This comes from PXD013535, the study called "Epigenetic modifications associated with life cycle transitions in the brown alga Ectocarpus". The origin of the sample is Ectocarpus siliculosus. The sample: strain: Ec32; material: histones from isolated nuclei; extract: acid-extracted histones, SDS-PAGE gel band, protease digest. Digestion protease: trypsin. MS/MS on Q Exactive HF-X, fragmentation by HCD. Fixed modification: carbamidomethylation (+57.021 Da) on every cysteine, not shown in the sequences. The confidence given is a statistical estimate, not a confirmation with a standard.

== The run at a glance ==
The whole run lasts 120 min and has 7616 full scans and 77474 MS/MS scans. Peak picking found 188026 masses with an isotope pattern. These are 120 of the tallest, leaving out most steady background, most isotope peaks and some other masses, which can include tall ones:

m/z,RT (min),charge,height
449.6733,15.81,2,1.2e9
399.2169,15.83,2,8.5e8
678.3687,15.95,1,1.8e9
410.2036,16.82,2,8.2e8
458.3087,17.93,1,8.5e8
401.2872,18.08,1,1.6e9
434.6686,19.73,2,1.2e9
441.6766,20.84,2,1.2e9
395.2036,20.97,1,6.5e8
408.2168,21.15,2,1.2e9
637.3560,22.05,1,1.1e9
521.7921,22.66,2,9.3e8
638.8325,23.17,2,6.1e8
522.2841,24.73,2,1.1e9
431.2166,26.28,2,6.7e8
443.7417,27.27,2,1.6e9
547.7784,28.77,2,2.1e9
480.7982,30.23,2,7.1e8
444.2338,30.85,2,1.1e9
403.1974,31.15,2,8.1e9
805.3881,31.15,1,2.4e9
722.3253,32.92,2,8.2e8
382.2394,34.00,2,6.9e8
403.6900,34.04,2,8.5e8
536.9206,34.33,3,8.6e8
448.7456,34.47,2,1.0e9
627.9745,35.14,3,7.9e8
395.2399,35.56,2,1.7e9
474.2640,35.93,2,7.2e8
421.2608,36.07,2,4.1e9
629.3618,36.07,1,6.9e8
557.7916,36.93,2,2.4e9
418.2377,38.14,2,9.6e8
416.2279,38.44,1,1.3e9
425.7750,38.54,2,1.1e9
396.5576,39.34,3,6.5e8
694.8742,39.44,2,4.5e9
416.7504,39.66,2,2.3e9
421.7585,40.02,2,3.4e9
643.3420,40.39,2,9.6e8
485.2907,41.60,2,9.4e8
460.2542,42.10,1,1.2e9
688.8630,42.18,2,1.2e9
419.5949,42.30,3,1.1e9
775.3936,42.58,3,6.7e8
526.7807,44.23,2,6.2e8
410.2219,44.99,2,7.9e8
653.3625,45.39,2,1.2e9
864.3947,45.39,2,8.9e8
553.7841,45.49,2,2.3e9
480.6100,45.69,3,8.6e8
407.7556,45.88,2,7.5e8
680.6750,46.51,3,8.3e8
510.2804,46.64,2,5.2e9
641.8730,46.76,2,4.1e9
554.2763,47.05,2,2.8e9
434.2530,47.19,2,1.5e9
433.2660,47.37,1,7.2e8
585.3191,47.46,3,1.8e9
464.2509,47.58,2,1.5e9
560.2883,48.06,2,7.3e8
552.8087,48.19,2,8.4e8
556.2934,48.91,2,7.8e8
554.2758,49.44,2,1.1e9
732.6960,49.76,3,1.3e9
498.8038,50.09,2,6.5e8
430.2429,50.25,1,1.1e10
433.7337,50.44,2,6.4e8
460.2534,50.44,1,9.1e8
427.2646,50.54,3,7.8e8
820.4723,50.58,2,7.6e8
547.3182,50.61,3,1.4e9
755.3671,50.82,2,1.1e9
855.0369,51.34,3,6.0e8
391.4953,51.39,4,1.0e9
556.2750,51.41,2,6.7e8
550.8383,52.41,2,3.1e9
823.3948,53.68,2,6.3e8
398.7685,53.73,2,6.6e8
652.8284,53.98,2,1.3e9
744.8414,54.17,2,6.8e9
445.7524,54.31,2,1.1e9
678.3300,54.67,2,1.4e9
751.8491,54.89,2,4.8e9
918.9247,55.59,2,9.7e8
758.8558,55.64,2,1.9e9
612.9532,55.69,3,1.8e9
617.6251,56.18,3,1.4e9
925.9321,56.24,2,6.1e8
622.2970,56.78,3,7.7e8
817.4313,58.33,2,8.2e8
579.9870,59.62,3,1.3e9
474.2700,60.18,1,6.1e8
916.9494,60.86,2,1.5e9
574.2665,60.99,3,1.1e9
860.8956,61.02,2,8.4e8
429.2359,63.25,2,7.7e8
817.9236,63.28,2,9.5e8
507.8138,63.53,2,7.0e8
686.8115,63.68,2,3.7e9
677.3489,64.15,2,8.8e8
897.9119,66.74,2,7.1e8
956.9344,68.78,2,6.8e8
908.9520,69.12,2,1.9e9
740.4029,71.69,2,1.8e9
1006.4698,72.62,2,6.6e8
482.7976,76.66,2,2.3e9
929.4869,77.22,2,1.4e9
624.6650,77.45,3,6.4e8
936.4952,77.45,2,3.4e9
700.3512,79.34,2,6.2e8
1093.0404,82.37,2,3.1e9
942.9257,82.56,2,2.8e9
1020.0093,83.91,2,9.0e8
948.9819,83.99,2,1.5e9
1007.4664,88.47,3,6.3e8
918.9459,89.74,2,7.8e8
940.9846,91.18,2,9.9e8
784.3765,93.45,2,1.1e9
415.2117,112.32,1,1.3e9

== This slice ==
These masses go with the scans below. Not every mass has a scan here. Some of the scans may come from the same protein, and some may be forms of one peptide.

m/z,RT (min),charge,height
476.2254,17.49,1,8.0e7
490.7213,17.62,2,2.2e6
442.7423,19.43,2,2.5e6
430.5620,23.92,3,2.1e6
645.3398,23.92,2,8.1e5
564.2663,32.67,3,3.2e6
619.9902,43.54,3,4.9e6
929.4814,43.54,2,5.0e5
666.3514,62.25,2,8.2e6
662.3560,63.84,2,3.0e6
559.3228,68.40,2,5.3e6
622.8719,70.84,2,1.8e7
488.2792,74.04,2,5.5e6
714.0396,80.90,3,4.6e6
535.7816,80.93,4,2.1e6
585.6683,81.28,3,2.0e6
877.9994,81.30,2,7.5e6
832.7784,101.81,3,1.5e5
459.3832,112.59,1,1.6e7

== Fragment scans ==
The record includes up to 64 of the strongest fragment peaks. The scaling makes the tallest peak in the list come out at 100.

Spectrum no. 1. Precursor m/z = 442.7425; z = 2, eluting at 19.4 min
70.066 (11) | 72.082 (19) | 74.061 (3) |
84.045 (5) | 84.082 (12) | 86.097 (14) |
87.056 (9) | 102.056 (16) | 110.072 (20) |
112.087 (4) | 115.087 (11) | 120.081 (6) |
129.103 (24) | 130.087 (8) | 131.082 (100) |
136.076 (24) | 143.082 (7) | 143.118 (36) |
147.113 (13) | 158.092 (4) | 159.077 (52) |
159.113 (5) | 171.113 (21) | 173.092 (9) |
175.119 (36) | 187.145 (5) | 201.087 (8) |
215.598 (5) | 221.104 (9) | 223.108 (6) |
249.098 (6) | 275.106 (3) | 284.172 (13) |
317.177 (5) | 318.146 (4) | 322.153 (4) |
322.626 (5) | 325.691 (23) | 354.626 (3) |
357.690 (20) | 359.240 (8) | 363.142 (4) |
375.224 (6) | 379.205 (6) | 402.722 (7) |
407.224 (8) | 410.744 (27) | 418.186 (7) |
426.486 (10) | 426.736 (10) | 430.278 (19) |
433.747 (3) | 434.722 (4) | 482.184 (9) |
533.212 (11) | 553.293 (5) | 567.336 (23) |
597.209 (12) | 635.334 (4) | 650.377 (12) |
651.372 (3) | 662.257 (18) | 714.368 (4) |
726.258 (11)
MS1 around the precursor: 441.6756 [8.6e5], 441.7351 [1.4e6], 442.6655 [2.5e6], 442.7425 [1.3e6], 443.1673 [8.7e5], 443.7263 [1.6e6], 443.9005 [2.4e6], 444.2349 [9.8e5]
Candidate sequences:
  AVM(+15.99)HAALR (confidence 0.99)
Peak annotations: 72.082 [V immonium], 86.097 [L/I immonium], 110.072 [H immonium], 112.087 [R-17 immonium], 143.118 [a2], 158.092 [y1-17], 171.113 [b2], 175.119 [y1], 284.172 [y5^2], 318.146 [b3], 325.691 [y6-64^2], 357.690 [y6^2], 359.240 [y3], 375.224 [y7-64^2], 407.224 [y7^2], 410.744 [parent-64^2], 430.278 [y4], 567.336 [y5], 650.377 [y6-64], 714.368 [y6]

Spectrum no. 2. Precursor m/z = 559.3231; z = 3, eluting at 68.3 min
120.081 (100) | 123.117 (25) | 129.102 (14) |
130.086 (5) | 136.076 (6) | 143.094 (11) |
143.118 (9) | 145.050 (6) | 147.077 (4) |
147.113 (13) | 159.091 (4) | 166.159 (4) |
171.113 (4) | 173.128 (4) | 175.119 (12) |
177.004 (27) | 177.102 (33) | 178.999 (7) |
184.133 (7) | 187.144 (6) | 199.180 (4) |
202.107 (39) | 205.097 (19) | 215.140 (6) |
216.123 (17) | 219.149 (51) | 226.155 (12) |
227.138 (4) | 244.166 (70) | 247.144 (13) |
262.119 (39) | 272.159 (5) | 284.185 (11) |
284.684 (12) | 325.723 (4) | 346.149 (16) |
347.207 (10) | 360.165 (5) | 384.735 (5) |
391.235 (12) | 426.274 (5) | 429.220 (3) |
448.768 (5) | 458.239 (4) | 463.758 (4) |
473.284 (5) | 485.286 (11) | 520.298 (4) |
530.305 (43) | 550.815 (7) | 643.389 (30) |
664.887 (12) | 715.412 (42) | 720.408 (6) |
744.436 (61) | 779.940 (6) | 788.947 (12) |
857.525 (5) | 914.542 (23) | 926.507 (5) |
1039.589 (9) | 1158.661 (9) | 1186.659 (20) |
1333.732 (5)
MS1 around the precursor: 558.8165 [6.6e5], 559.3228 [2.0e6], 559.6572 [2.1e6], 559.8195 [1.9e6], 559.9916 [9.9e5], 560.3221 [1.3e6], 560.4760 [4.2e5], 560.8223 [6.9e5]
Candidate sequences:
  VFTGNRPSLSLLFPK (confidence 0.90)
Peak annotations: 120.081 [F immonium], 129.102 [y1-18], 130.086 [y1-17], 147.113 [y1], 219.149 [a2], 226.155 [y2-18], 227.138 [y2-17], 244.166 [y2], 247.144 [b2], 391.235 [y3], 429.220 [internal TGNR], 664.887 [y12^2], 715.412 [y13^2], 779.940 [y14-18^2], 788.947 [y14^2]

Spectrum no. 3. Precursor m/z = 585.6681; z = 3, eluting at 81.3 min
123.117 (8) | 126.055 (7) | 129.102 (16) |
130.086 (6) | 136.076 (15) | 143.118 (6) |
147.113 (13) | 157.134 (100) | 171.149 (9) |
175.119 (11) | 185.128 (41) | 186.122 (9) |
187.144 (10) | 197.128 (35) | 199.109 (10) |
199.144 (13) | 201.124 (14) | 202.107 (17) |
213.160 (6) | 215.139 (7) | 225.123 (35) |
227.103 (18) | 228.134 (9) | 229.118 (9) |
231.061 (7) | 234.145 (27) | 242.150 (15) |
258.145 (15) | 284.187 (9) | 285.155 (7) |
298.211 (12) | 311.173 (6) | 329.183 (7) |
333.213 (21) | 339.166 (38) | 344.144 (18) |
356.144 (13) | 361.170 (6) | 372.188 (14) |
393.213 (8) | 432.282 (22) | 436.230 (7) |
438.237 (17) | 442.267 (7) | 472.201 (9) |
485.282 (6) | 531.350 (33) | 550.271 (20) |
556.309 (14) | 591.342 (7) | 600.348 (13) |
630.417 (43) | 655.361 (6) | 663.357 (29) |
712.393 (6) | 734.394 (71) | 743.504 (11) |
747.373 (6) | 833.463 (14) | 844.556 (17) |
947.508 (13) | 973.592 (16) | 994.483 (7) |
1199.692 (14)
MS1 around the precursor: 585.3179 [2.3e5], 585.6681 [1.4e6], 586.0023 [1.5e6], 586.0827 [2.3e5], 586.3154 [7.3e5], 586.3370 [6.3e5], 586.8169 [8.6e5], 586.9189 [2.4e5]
Candidate sequences:
  AISGLNPEETLVVVVSK (confidence 0.99)
Peak annotations: 129.102 [y1-18], 130.086 [y1-17], 147.113 [y1], 157.134 [a2], 171.149 [internal VV-28], 185.128 [b2], 187.144 [internal TL-28], 197.128 [internal TL-18], 199.109 [internal PE-28], 199.144 [internal VV], 201.124 [internal IS], 213.160 [internal LV], 215.139 [internal TL], 227.103 [internal PE], 228.134 [internal LN], 234.145 [y2], 258.145 [internal ISG], 285.155 [internal GLN], 298.211 [internal VVV], 311.173 [b4-18], 329.183 [b4], 333.213 [y3], 356.144 [internal PEE], 372.188 [internal SGLN], 432.282 [y4], 442.267 [b5], 531.350 [y5], 556.309 [b6], 591.342 [y11-18^2], 600.348 [y11^2], 630.417 [y6], 743.504 [y7], 844.556 [y8], 973.592 [y9], 994.483 [b10-18], 1199.692 [y11]

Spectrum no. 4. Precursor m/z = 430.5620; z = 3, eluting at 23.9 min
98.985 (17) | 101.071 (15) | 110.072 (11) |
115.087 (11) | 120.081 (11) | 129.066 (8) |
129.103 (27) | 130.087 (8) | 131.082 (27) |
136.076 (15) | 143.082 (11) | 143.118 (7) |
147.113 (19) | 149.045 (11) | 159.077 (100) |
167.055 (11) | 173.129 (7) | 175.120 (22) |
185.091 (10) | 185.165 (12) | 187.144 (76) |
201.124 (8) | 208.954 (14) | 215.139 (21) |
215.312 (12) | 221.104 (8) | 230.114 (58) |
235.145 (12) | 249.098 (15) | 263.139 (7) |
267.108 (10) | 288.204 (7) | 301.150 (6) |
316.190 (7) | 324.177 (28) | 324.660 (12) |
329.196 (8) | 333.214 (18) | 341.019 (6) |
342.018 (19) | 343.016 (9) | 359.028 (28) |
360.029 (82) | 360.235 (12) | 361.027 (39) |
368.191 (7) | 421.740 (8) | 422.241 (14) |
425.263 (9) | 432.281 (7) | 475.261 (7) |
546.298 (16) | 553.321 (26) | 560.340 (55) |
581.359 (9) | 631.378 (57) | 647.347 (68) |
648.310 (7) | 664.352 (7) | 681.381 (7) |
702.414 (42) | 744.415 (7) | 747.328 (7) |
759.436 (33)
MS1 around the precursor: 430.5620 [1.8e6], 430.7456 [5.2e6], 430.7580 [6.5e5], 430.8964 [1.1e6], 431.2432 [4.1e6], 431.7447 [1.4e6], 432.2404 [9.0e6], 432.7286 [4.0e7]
Candidate sequences:
  EHAASLQGAHLR (confidence 0.90)
Peak annotations: 101.071 [Q immonium], 110.072 [H immonium], 175.120 [y1], 249.098 [b2-18], 267.108 [b2], 288.204 [y2], 425.263 [y3], 553.321 [y5], 664.352 [y6-17], 681.381 [y6]
Probably co-isolated: TGAAGAVSVK [z=2] - 147.113 [y1], 159.077 [b2], 230.114 [b3], 301.150 [b4], 333.214 [y3], 432.281 [y4], 560.340 [y6], 631.378 [y7], 702.414 [y8], 759.436 [y9]

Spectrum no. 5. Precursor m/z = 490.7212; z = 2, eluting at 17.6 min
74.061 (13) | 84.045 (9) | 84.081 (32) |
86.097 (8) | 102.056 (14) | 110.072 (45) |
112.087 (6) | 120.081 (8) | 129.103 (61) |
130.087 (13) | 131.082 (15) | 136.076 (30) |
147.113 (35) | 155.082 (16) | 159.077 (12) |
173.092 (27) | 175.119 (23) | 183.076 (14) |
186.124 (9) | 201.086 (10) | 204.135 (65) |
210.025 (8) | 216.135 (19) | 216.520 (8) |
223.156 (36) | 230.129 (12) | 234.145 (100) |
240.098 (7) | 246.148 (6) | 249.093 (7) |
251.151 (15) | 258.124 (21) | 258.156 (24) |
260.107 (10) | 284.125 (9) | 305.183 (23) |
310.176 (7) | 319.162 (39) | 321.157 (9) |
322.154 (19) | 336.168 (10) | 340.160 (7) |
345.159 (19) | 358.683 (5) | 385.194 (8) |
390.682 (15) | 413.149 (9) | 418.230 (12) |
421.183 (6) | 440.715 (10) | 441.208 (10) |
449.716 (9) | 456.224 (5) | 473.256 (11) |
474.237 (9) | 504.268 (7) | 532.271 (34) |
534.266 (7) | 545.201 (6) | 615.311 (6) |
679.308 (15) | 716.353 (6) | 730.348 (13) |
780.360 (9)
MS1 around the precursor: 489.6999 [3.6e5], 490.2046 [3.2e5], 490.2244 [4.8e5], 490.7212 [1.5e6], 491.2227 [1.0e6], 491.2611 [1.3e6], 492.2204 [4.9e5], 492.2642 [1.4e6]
Candidate sequences:
  EATM(+15.99)NVDGK (confidence 0.99)
Peak annotations: 74.061 [T immonium], 84.045 [E-18 immonium], 84.081 [K-17 immonium], 102.056 [a1], 129.103 [y1-18], 130.087 [y1-17], 147.113 [y1], 173.092 [a2], 183.076 [b2-18], 186.124 [y2-18], 201.086 [b2], 204.135 [y2], 258.124 [y5-17^2], 284.125 [b3-18], 319.162 [y3], 340.160 [y6^2], 358.683 [y7-64^2], 390.682 [y7^2], 418.230 [y4], 532.271 [y5], 545.201 [b5-18], 615.311 [y6-64], 679.308 [y6], 780.360 [y7]

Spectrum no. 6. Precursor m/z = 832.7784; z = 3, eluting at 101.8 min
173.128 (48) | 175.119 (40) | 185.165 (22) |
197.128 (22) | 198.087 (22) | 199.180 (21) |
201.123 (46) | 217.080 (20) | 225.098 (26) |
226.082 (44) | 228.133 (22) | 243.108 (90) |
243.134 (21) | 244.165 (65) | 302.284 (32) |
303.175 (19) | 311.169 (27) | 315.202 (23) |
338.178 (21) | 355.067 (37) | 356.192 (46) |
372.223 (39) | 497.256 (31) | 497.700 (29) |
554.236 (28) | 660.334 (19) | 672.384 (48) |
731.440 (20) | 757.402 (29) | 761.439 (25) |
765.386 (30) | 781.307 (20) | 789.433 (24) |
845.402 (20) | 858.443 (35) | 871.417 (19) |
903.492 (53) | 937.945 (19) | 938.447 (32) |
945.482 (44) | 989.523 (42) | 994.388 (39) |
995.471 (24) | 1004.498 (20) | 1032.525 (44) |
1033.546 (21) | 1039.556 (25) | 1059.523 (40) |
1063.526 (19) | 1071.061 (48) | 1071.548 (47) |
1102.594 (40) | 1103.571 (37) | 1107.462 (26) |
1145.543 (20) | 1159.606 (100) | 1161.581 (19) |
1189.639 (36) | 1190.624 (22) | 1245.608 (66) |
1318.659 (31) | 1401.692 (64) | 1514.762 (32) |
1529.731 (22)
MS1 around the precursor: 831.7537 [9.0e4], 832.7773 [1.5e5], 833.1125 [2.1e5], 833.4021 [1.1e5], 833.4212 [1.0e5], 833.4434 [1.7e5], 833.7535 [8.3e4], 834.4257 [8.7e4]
Candidate sequences:
  QNIPVLM(+15.99)GLLGVWNSTFLGHGAR (confidence 0.99)
Peak annotations: 175.119 [y1], 225.098 [b2-18], 226.082 [b2-17], 243.108 [b2], 303.175 [y3], 338.178 [b3-18], 356.192 [b3], 497.256 [y5], 757.402 [y7], 858.443 [y8], 945.482 [y9], 1059.523 [y10], 1071.061 [y20^2], 1161.581 [b22^2], 1245.608 [y11], 1401.692 [y13], 1514.762 [y14]

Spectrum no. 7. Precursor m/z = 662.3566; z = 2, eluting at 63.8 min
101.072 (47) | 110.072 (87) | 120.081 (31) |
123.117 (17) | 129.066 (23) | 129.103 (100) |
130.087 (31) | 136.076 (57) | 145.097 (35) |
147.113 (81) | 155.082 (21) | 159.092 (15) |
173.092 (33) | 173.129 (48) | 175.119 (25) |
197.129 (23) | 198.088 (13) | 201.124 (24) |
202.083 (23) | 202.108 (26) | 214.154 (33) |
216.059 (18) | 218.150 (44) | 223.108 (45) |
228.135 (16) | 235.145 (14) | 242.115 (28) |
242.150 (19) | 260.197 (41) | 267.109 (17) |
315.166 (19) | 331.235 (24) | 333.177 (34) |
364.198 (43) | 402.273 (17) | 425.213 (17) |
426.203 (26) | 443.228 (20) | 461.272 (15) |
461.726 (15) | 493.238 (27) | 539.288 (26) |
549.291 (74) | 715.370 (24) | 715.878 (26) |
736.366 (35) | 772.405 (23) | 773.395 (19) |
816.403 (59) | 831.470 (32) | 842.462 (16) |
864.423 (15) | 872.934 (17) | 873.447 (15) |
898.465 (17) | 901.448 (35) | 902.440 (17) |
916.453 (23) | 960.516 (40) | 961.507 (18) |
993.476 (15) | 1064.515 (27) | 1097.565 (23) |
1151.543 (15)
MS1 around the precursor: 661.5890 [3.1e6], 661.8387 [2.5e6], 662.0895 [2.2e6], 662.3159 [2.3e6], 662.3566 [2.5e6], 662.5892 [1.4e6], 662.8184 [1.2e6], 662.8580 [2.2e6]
Candidate sequences:
  (+42.01)-AIHETAAWAALK (confidence 0.99)
Peak annotations: 110.072 [H immonium], 129.103 [y1-18], 130.087 [y1-17], 147.113 [y1], 159.092 [W immonium], 260.197 [y2], 331.235 [y3], 364.198 [b3], 402.273 [y4], 461.726 [b8^2], 493.238 [b4], 549.291 [y10^2], 736.366 [b7], 831.470 [y8], 960.516 [y9], 993.476 [b9], 1064.515 [b10], 1097.565 [y10]

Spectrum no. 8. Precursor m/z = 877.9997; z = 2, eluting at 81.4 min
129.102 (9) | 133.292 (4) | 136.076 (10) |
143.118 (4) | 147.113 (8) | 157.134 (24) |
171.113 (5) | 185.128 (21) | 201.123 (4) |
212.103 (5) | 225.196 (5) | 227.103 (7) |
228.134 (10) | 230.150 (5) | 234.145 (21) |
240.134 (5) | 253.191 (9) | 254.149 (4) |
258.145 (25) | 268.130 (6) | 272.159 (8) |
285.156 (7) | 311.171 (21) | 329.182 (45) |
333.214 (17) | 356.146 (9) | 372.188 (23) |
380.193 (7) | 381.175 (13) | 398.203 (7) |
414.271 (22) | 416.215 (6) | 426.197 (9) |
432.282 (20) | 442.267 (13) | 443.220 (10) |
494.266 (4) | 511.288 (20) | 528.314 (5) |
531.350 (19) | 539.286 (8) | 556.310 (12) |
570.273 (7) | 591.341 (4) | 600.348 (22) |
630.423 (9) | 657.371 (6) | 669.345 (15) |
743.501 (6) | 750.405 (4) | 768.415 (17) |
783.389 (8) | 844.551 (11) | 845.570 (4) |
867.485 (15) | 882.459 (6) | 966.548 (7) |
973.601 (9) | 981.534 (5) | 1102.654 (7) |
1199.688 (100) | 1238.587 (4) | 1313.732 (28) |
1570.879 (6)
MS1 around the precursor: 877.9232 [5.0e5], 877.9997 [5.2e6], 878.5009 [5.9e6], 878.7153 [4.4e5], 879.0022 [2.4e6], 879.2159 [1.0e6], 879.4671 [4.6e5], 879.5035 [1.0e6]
The same neutral mass as scan 3, at another charge and at about the same time. Recurring here: scan 3's y4, y5, y6, y7, y8, y9, y11 and y11^2.
Candidate sequences:
  AISGLNPEETLVVVVSK (confidence 0.99)
Peak annotations: 129.102 [y1-18], 143.118 [internal GL-28], 147.113 [y1], 157.134 [a2], 171.113 [internal GL], 185.128 [b2], 201.123 [internal IS], 212.103 [internal NP], 227.103 [internal PE], 228.134 [internal LN], 234.145 [y2], 240.134 [internal ISG-18], 254.149 [b3-18], 258.145 [internal ISG], 272.159 [b3], 285.156 [internal GLN], 311.171 [b4-18], 329.182 [b4], 333.214 [y3], 356.146 [internal PEE], 372.188 [internal SGLN], 414.271 [y4-18], 432.282 [y4], 442.267 [b5], 528.314 [a6], 531.350 [y5], 539.286 [b6-17], 556.310 [b6], 570.273 [internal PEETL], 591.341 [y11-18^2], 600.348 [y11^2], 630.423 [y6], 657.371 [y12^2], 669.345 [internal PEETLV], 743.501 [y7], 844.551 [y8], 973.601 [y9], 1199.688 [y11], 1313.732 [y12], 1570.879 [y15]

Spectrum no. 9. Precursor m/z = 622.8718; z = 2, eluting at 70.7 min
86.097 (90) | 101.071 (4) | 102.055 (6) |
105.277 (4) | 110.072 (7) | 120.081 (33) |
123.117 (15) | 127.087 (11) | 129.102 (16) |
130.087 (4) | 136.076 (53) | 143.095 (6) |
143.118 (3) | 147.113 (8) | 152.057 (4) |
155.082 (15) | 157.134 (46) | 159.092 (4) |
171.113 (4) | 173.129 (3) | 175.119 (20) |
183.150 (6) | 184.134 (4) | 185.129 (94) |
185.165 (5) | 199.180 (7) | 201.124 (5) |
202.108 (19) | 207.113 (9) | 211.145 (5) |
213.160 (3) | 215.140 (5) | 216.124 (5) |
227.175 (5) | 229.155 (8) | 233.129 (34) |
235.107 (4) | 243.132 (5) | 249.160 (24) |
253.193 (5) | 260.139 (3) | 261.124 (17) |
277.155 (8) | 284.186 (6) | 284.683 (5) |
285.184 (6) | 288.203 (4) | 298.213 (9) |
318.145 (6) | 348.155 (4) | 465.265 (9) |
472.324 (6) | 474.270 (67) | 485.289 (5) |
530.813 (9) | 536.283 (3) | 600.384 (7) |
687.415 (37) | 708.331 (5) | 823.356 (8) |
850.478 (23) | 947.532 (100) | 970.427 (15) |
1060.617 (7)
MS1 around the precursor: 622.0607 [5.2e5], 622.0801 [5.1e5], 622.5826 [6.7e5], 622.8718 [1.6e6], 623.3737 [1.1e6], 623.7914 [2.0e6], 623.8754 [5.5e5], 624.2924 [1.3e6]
Candidate sequences:
  ALLPYSQALLR (confidence 0.99)
Peak annotations: 86.097 [L/I immonium], 101.071 [Q immonium], 136.076 [Y immonium], 157.134 [a2], 175.119 [y1], 183.150 [internal LP-28], 185.129 [b2], 199.180 [internal LL-28], 211.145 [internal LP], 227.175 [internal LL], 233.129 [internal PY-28], 261.124 [internal PY], 288.203 [y2], 298.213 [b3], 348.155 [internal PYS], 465.265 [y8-18^2], 472.324 [y4], 474.270 [y8^2], 530.813 [y9^2], 600.384 [y5], 687.415 [y6], 850.478 [y7], 947.532 [y8], 1060.617 [y9]

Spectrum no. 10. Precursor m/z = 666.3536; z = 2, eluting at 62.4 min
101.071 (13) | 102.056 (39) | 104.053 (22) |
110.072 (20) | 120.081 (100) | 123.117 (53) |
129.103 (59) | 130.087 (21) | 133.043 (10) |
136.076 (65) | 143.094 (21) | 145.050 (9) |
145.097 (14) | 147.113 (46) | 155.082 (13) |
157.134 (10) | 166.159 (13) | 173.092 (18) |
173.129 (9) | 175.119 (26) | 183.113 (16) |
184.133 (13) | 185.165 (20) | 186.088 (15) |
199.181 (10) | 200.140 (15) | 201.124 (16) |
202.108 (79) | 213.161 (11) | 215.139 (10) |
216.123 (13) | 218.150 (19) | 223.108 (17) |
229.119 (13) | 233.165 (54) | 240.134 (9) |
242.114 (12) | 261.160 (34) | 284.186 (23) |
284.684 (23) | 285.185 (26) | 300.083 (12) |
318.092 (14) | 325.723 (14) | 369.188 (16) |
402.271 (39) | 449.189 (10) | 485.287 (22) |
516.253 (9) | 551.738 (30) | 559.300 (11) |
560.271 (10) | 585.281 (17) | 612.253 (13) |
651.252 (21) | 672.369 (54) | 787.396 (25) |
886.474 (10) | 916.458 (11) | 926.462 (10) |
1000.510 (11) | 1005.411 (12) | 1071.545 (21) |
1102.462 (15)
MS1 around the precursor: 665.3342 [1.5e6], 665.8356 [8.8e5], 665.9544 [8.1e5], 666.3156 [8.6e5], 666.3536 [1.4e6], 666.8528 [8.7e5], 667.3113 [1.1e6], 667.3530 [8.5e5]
Candidate sequences:
  FLANVDPVDVSR (confidence 0.85)
  anything else (confidence 0.15)
Peak annotations: 120.081 [F immonium], 175.119 [y1], 233.165 [a2], 261.160 [b2], 672.369 [y6], 787.396 [y7], 886.474 [y8], 1000.510 [y9], 1071.545 [y10]

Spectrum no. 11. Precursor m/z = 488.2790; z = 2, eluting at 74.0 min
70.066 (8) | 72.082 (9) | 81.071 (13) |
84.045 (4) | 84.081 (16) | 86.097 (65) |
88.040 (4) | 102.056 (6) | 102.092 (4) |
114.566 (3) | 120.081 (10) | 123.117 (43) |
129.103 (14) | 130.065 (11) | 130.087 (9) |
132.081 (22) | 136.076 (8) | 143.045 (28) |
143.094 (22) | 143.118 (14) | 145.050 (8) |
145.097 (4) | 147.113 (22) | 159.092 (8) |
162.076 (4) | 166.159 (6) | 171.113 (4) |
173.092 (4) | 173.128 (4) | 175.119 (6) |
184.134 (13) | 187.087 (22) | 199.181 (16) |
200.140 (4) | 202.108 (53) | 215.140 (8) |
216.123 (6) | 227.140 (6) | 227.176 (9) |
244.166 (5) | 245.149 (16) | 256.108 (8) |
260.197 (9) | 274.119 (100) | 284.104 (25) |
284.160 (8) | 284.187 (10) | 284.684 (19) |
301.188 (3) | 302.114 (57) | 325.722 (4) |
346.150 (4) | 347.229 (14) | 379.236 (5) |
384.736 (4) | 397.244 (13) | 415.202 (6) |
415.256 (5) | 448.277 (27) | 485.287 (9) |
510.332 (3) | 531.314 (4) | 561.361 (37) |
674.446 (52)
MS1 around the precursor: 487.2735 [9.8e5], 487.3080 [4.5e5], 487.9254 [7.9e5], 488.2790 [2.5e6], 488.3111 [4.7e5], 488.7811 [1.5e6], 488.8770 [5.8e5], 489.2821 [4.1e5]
Candidate sequences:
  DWLITSIK (confidence 0.99)
Peak annotations: 84.081 [K-17 immonium], 86.097 [L/I immonium], 88.040 [a1], 129.103 [y1-18], 130.087 [y1-17], 147.113 [y1], 159.092 [W immonium], 199.181 [internal LI-28], 215.140 [internal IT], 227.176 [internal LI], 260.197 [y2], 274.119 [a2], 284.104 [b2-18], 302.114 [b2], 347.229 [y3], 415.202 [b3], 415.256 [internal LITS], 448.277 [y4], 561.361 [y5], 674.446 [y6]

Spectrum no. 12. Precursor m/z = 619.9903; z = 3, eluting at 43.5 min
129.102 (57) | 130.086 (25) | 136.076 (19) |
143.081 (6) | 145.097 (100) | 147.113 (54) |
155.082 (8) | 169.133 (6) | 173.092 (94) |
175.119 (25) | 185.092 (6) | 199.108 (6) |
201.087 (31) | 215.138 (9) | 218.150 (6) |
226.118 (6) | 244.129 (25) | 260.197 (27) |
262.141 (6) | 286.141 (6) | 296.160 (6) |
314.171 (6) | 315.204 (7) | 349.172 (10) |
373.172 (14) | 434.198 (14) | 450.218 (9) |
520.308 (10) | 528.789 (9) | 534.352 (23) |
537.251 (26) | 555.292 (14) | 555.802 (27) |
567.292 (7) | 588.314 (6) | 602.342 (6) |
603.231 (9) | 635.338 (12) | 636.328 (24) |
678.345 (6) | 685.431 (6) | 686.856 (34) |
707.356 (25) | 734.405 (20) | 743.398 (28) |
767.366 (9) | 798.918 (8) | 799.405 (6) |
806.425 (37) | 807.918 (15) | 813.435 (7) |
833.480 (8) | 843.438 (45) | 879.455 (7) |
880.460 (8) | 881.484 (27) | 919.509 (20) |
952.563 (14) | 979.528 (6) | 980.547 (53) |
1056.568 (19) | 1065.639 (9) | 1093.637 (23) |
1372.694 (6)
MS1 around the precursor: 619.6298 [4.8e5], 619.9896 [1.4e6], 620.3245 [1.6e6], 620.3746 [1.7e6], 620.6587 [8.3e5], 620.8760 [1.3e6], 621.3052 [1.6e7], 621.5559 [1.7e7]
Candidate sequences:
  TAAEITSQHIVAVSTSDK (confidence 0.99)
Peak annotations: 129.102 [y1-18], 130.086 [y1-17], 143.081 [internal AA], 145.097 [a2], 147.113 [y1], 155.082 [b2-18], 173.092 [b2], 201.087 [internal AE], 215.138 [internal IT], 226.118 [b3-18], 244.129 [b3], 262.141 [y2], 296.160 [internal AEI-18], 314.171 [internal AEI], 349.172 [y3], 373.172 [b4], 450.218 [y4], 528.789 [y10^2], 537.251 [y5], 678.345 [y13-17^2], 686.856 [y13^2], 707.356 [y7], 743.398 [y14^2], 798.918 [b16^2], 799.405 [y15-17^2], 806.425 [y8], 807.918 [y15^2], 843.438 [y16^2], 919.509 [y9], 1056.568 [y10], 1372.694 [y13]

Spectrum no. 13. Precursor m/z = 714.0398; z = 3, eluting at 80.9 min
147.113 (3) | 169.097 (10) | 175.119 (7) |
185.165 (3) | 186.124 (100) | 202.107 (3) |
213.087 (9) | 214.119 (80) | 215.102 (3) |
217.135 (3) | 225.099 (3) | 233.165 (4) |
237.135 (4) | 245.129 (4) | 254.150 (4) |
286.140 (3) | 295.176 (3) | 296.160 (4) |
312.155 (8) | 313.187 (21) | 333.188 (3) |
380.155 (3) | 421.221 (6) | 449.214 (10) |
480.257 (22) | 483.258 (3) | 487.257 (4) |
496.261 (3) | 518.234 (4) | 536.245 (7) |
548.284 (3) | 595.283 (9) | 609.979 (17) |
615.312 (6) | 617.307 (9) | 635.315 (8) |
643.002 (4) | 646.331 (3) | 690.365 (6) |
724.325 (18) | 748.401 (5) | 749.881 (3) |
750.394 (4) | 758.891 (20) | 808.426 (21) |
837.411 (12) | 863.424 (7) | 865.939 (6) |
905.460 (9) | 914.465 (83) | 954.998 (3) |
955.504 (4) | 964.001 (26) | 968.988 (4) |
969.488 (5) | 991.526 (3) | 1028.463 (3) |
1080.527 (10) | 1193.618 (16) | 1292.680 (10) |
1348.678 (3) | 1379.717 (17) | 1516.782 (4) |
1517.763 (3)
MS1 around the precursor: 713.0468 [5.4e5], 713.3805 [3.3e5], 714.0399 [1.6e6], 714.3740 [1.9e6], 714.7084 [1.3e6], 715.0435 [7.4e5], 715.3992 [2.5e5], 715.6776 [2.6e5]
Candidate sequences:
  NVVPDVHSVLDKIEDFSAR (confidence 0.99)
Peak annotations: 175.119 [y1], 186.124 [a2], 213.087 [internal PD], 214.119 [b2], 215.102 [internal DV], 225.099 [internal HS], 237.135 [internal VH], 295.176 [b3-18], 296.160 [b3-17], 312.155 [internal VPD], 313.187 [b3], 333.188 [y3], 449.214 [internal PDVH], 480.257 [y4], 483.258 [y8^2], 536.245 [internal PDVHS], 595.283 [y5], 609.979 [y16^3], 635.315 [internal PDVHSV], 643.002 [y17^3], 690.365 [y12^2], 724.325 [y6], 749.881 [y13-18^2], 758.891 [y13^2], 808.426 [y14^2], 837.411 [y7], 865.939 [y15^2], 905.460 [y16-18^2], 914.465 [y16^2], 954.998 [y17-18^2], 955.504 [y17-18^2+i], 964.001 [y17^2], 1080.527 [y9], 1193.618 [y10], 1292.680 [y11], 1379.717 [y12], 1516.782 [y13]

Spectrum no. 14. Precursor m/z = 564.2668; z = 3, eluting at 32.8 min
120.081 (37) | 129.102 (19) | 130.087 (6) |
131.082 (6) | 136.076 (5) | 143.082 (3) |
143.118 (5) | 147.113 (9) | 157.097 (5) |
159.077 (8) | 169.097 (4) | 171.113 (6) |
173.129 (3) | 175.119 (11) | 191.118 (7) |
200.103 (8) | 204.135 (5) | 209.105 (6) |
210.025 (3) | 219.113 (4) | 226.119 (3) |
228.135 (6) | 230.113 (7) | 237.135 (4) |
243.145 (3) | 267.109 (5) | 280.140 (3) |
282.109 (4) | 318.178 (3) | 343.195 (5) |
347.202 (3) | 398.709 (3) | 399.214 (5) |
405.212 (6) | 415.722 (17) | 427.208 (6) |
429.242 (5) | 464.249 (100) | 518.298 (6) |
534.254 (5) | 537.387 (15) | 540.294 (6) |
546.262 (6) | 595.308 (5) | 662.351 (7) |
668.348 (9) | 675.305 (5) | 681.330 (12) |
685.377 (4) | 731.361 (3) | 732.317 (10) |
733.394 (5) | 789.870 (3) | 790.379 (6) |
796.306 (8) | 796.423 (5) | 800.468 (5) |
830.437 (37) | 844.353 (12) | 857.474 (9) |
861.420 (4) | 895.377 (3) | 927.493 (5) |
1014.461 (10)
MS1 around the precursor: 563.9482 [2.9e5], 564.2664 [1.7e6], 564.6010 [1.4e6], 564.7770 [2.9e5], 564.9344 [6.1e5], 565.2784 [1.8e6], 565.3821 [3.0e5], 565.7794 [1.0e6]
Candidate sequences:
  FAAHIQQVDM(+15.99)ESNGK (confidence 0.99)
Peak annotations: 120.081 [F immonium], 129.102 [y1-18], 130.087 [y1-17], 147.113 [y1], 191.118 [a2], 204.135 [y2], 219.113 [b2], 280.140 [internal AAH], 318.178 [y3], 398.709 [b7^2], 399.214 [a4], 405.212 [y4], 427.208 [b4], 534.254 [y5], 540.294 [b5], 668.348 [b6], 732.317 [y7-64], 796.306 [y7], 796.423 [b7], 895.377 [y8]

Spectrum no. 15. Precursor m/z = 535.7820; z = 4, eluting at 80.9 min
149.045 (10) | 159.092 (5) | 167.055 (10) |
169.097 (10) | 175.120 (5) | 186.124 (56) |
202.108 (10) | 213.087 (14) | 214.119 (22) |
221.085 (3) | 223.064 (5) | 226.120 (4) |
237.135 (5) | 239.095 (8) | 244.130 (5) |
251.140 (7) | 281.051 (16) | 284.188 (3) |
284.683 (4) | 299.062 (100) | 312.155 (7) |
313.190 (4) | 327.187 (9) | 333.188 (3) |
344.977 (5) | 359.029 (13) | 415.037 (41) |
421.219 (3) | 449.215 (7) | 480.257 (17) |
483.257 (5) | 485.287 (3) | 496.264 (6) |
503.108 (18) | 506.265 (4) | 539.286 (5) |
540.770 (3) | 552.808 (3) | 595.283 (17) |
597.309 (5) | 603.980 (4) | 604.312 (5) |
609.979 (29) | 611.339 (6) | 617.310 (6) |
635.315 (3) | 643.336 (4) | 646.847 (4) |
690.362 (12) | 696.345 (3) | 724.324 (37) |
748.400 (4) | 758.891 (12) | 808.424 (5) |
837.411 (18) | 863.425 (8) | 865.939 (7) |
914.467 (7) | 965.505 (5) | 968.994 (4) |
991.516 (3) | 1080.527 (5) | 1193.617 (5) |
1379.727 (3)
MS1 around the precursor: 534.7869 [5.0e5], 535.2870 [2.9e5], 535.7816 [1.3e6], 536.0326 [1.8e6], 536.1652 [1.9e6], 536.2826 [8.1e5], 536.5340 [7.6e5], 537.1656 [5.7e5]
Same neutral mass as scan 13, in a different charge state and at about the same time. Shared peaks include that scan's y10, y12, y12^2, y13^2, y14^2, y15^2, y16^2 and y16^3.
Candidate sequences:
  NVVPDVHSVLDKIEDFSAR (confidence 0.99)
Peak annotations: 175.120 [y1], 186.124 [a2], 213.087 [internal PD], 214.119 [b2], 237.135 [internal VH], 244.130 [internal DK], 312.155 [internal VPD], 313.190 [b3], 333.188 [y3], 449.215 [internal PDVH], 480.257 [y4], 483.257 [y8^2], 506.265 [y13^3], 539.286 [y14^3], 540.770 [y9^2], 595.283 [y5], 597.309 [y10^2], 609.979 [y16^3], 635.315 [internal PDVHSV], 646.847 [y11^2], 690.362 [y12^2], 724.324 [y6], 758.891 [y13^2], 808.424 [y14^2], 837.411 [y7], 865.939 [y15^2], 914.467 [y16^2], 965.505 [y8], 1080.527 [y9], 1193.617 [y10], 1379.727 [y12]

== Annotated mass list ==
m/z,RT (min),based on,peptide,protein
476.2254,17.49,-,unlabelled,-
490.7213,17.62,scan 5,EATM(+15.99)NVDGK,Glucose-6-phosphate isomerase (D8LQV8)
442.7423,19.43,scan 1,AVM(+15.99)HAALR,Glucose-6-phosphate isomerase (D8LQV8)
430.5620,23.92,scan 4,EHAASLQGAHLR,Glucose-6-phosphate isomerase (D8LQV8)
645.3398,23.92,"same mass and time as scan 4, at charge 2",EHAASLQGAHLR,Glucose-6-phosphate isomerase (D8LQV8)
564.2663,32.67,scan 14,FAAHIQQVDM(+15.99)ESNGK,Glucose-6-phosphate isomerase (D8LQV8)
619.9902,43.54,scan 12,TAAEITSQHIVAVSTSDK,Glucose-6-phosphate isomerase (D8LQV8)
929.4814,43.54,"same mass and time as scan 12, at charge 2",TAAEITSQHIVAVSTSDK,Glucose-6-phosphate isomerase (D8LQV8)
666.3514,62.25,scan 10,FLANVDPVDVSR,Glucose-6-phosphate isomerase (D8LQV8)
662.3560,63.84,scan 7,(+42.01)-AIHETAAWAALK,Glucose-6-phosphate isomerase (D8LQV8)
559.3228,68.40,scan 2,VFTGNRPSLSLLFPK,Glucose-6-phosphate isomerase (D8LQV8)
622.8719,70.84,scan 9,ALLPYSQALLR,Glucose-6-phosphate isomerase (D8LQV8)
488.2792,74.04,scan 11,DWLITSIK,Glucose-6-phosphate isomerase (D8LQV8)
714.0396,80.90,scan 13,NVVPDVHSVLDKIEDFSAR,Glucose-6-phosphate isomerase (D8LQV8)
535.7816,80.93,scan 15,NVVPDVHSVLDKIEDFSAR,Glucose-6-phosphate isomerase (D8LQV8)
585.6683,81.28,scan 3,AISGLNPEETLVVVVSK,Glucose-6-phosphate isomerase (D8LQV8)
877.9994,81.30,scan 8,AISGLNPEETLVVVVSK,Glucose-6-phosphate isomerase (D8LQV8)
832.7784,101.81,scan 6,QNIPVLM(+15.99)GLLGVWNSTFLGHGAR,Glucose-6-phosphate isomerase (D8LQV8)
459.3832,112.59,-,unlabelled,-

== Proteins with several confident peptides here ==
- Scans 1, 2, 3, 4, 5, 6, 7, 8, 9, 10, 11, 12, 13, 14 and 15: 13 peptides of Glucose-6-phosphate isomerase (Esi_0060_0128, D8LQV8). These scans cover residues 2-25, 90-97, 101-128, 181-209, 225-232, 235-252, 316-364 and 464-478 of its 559 residues.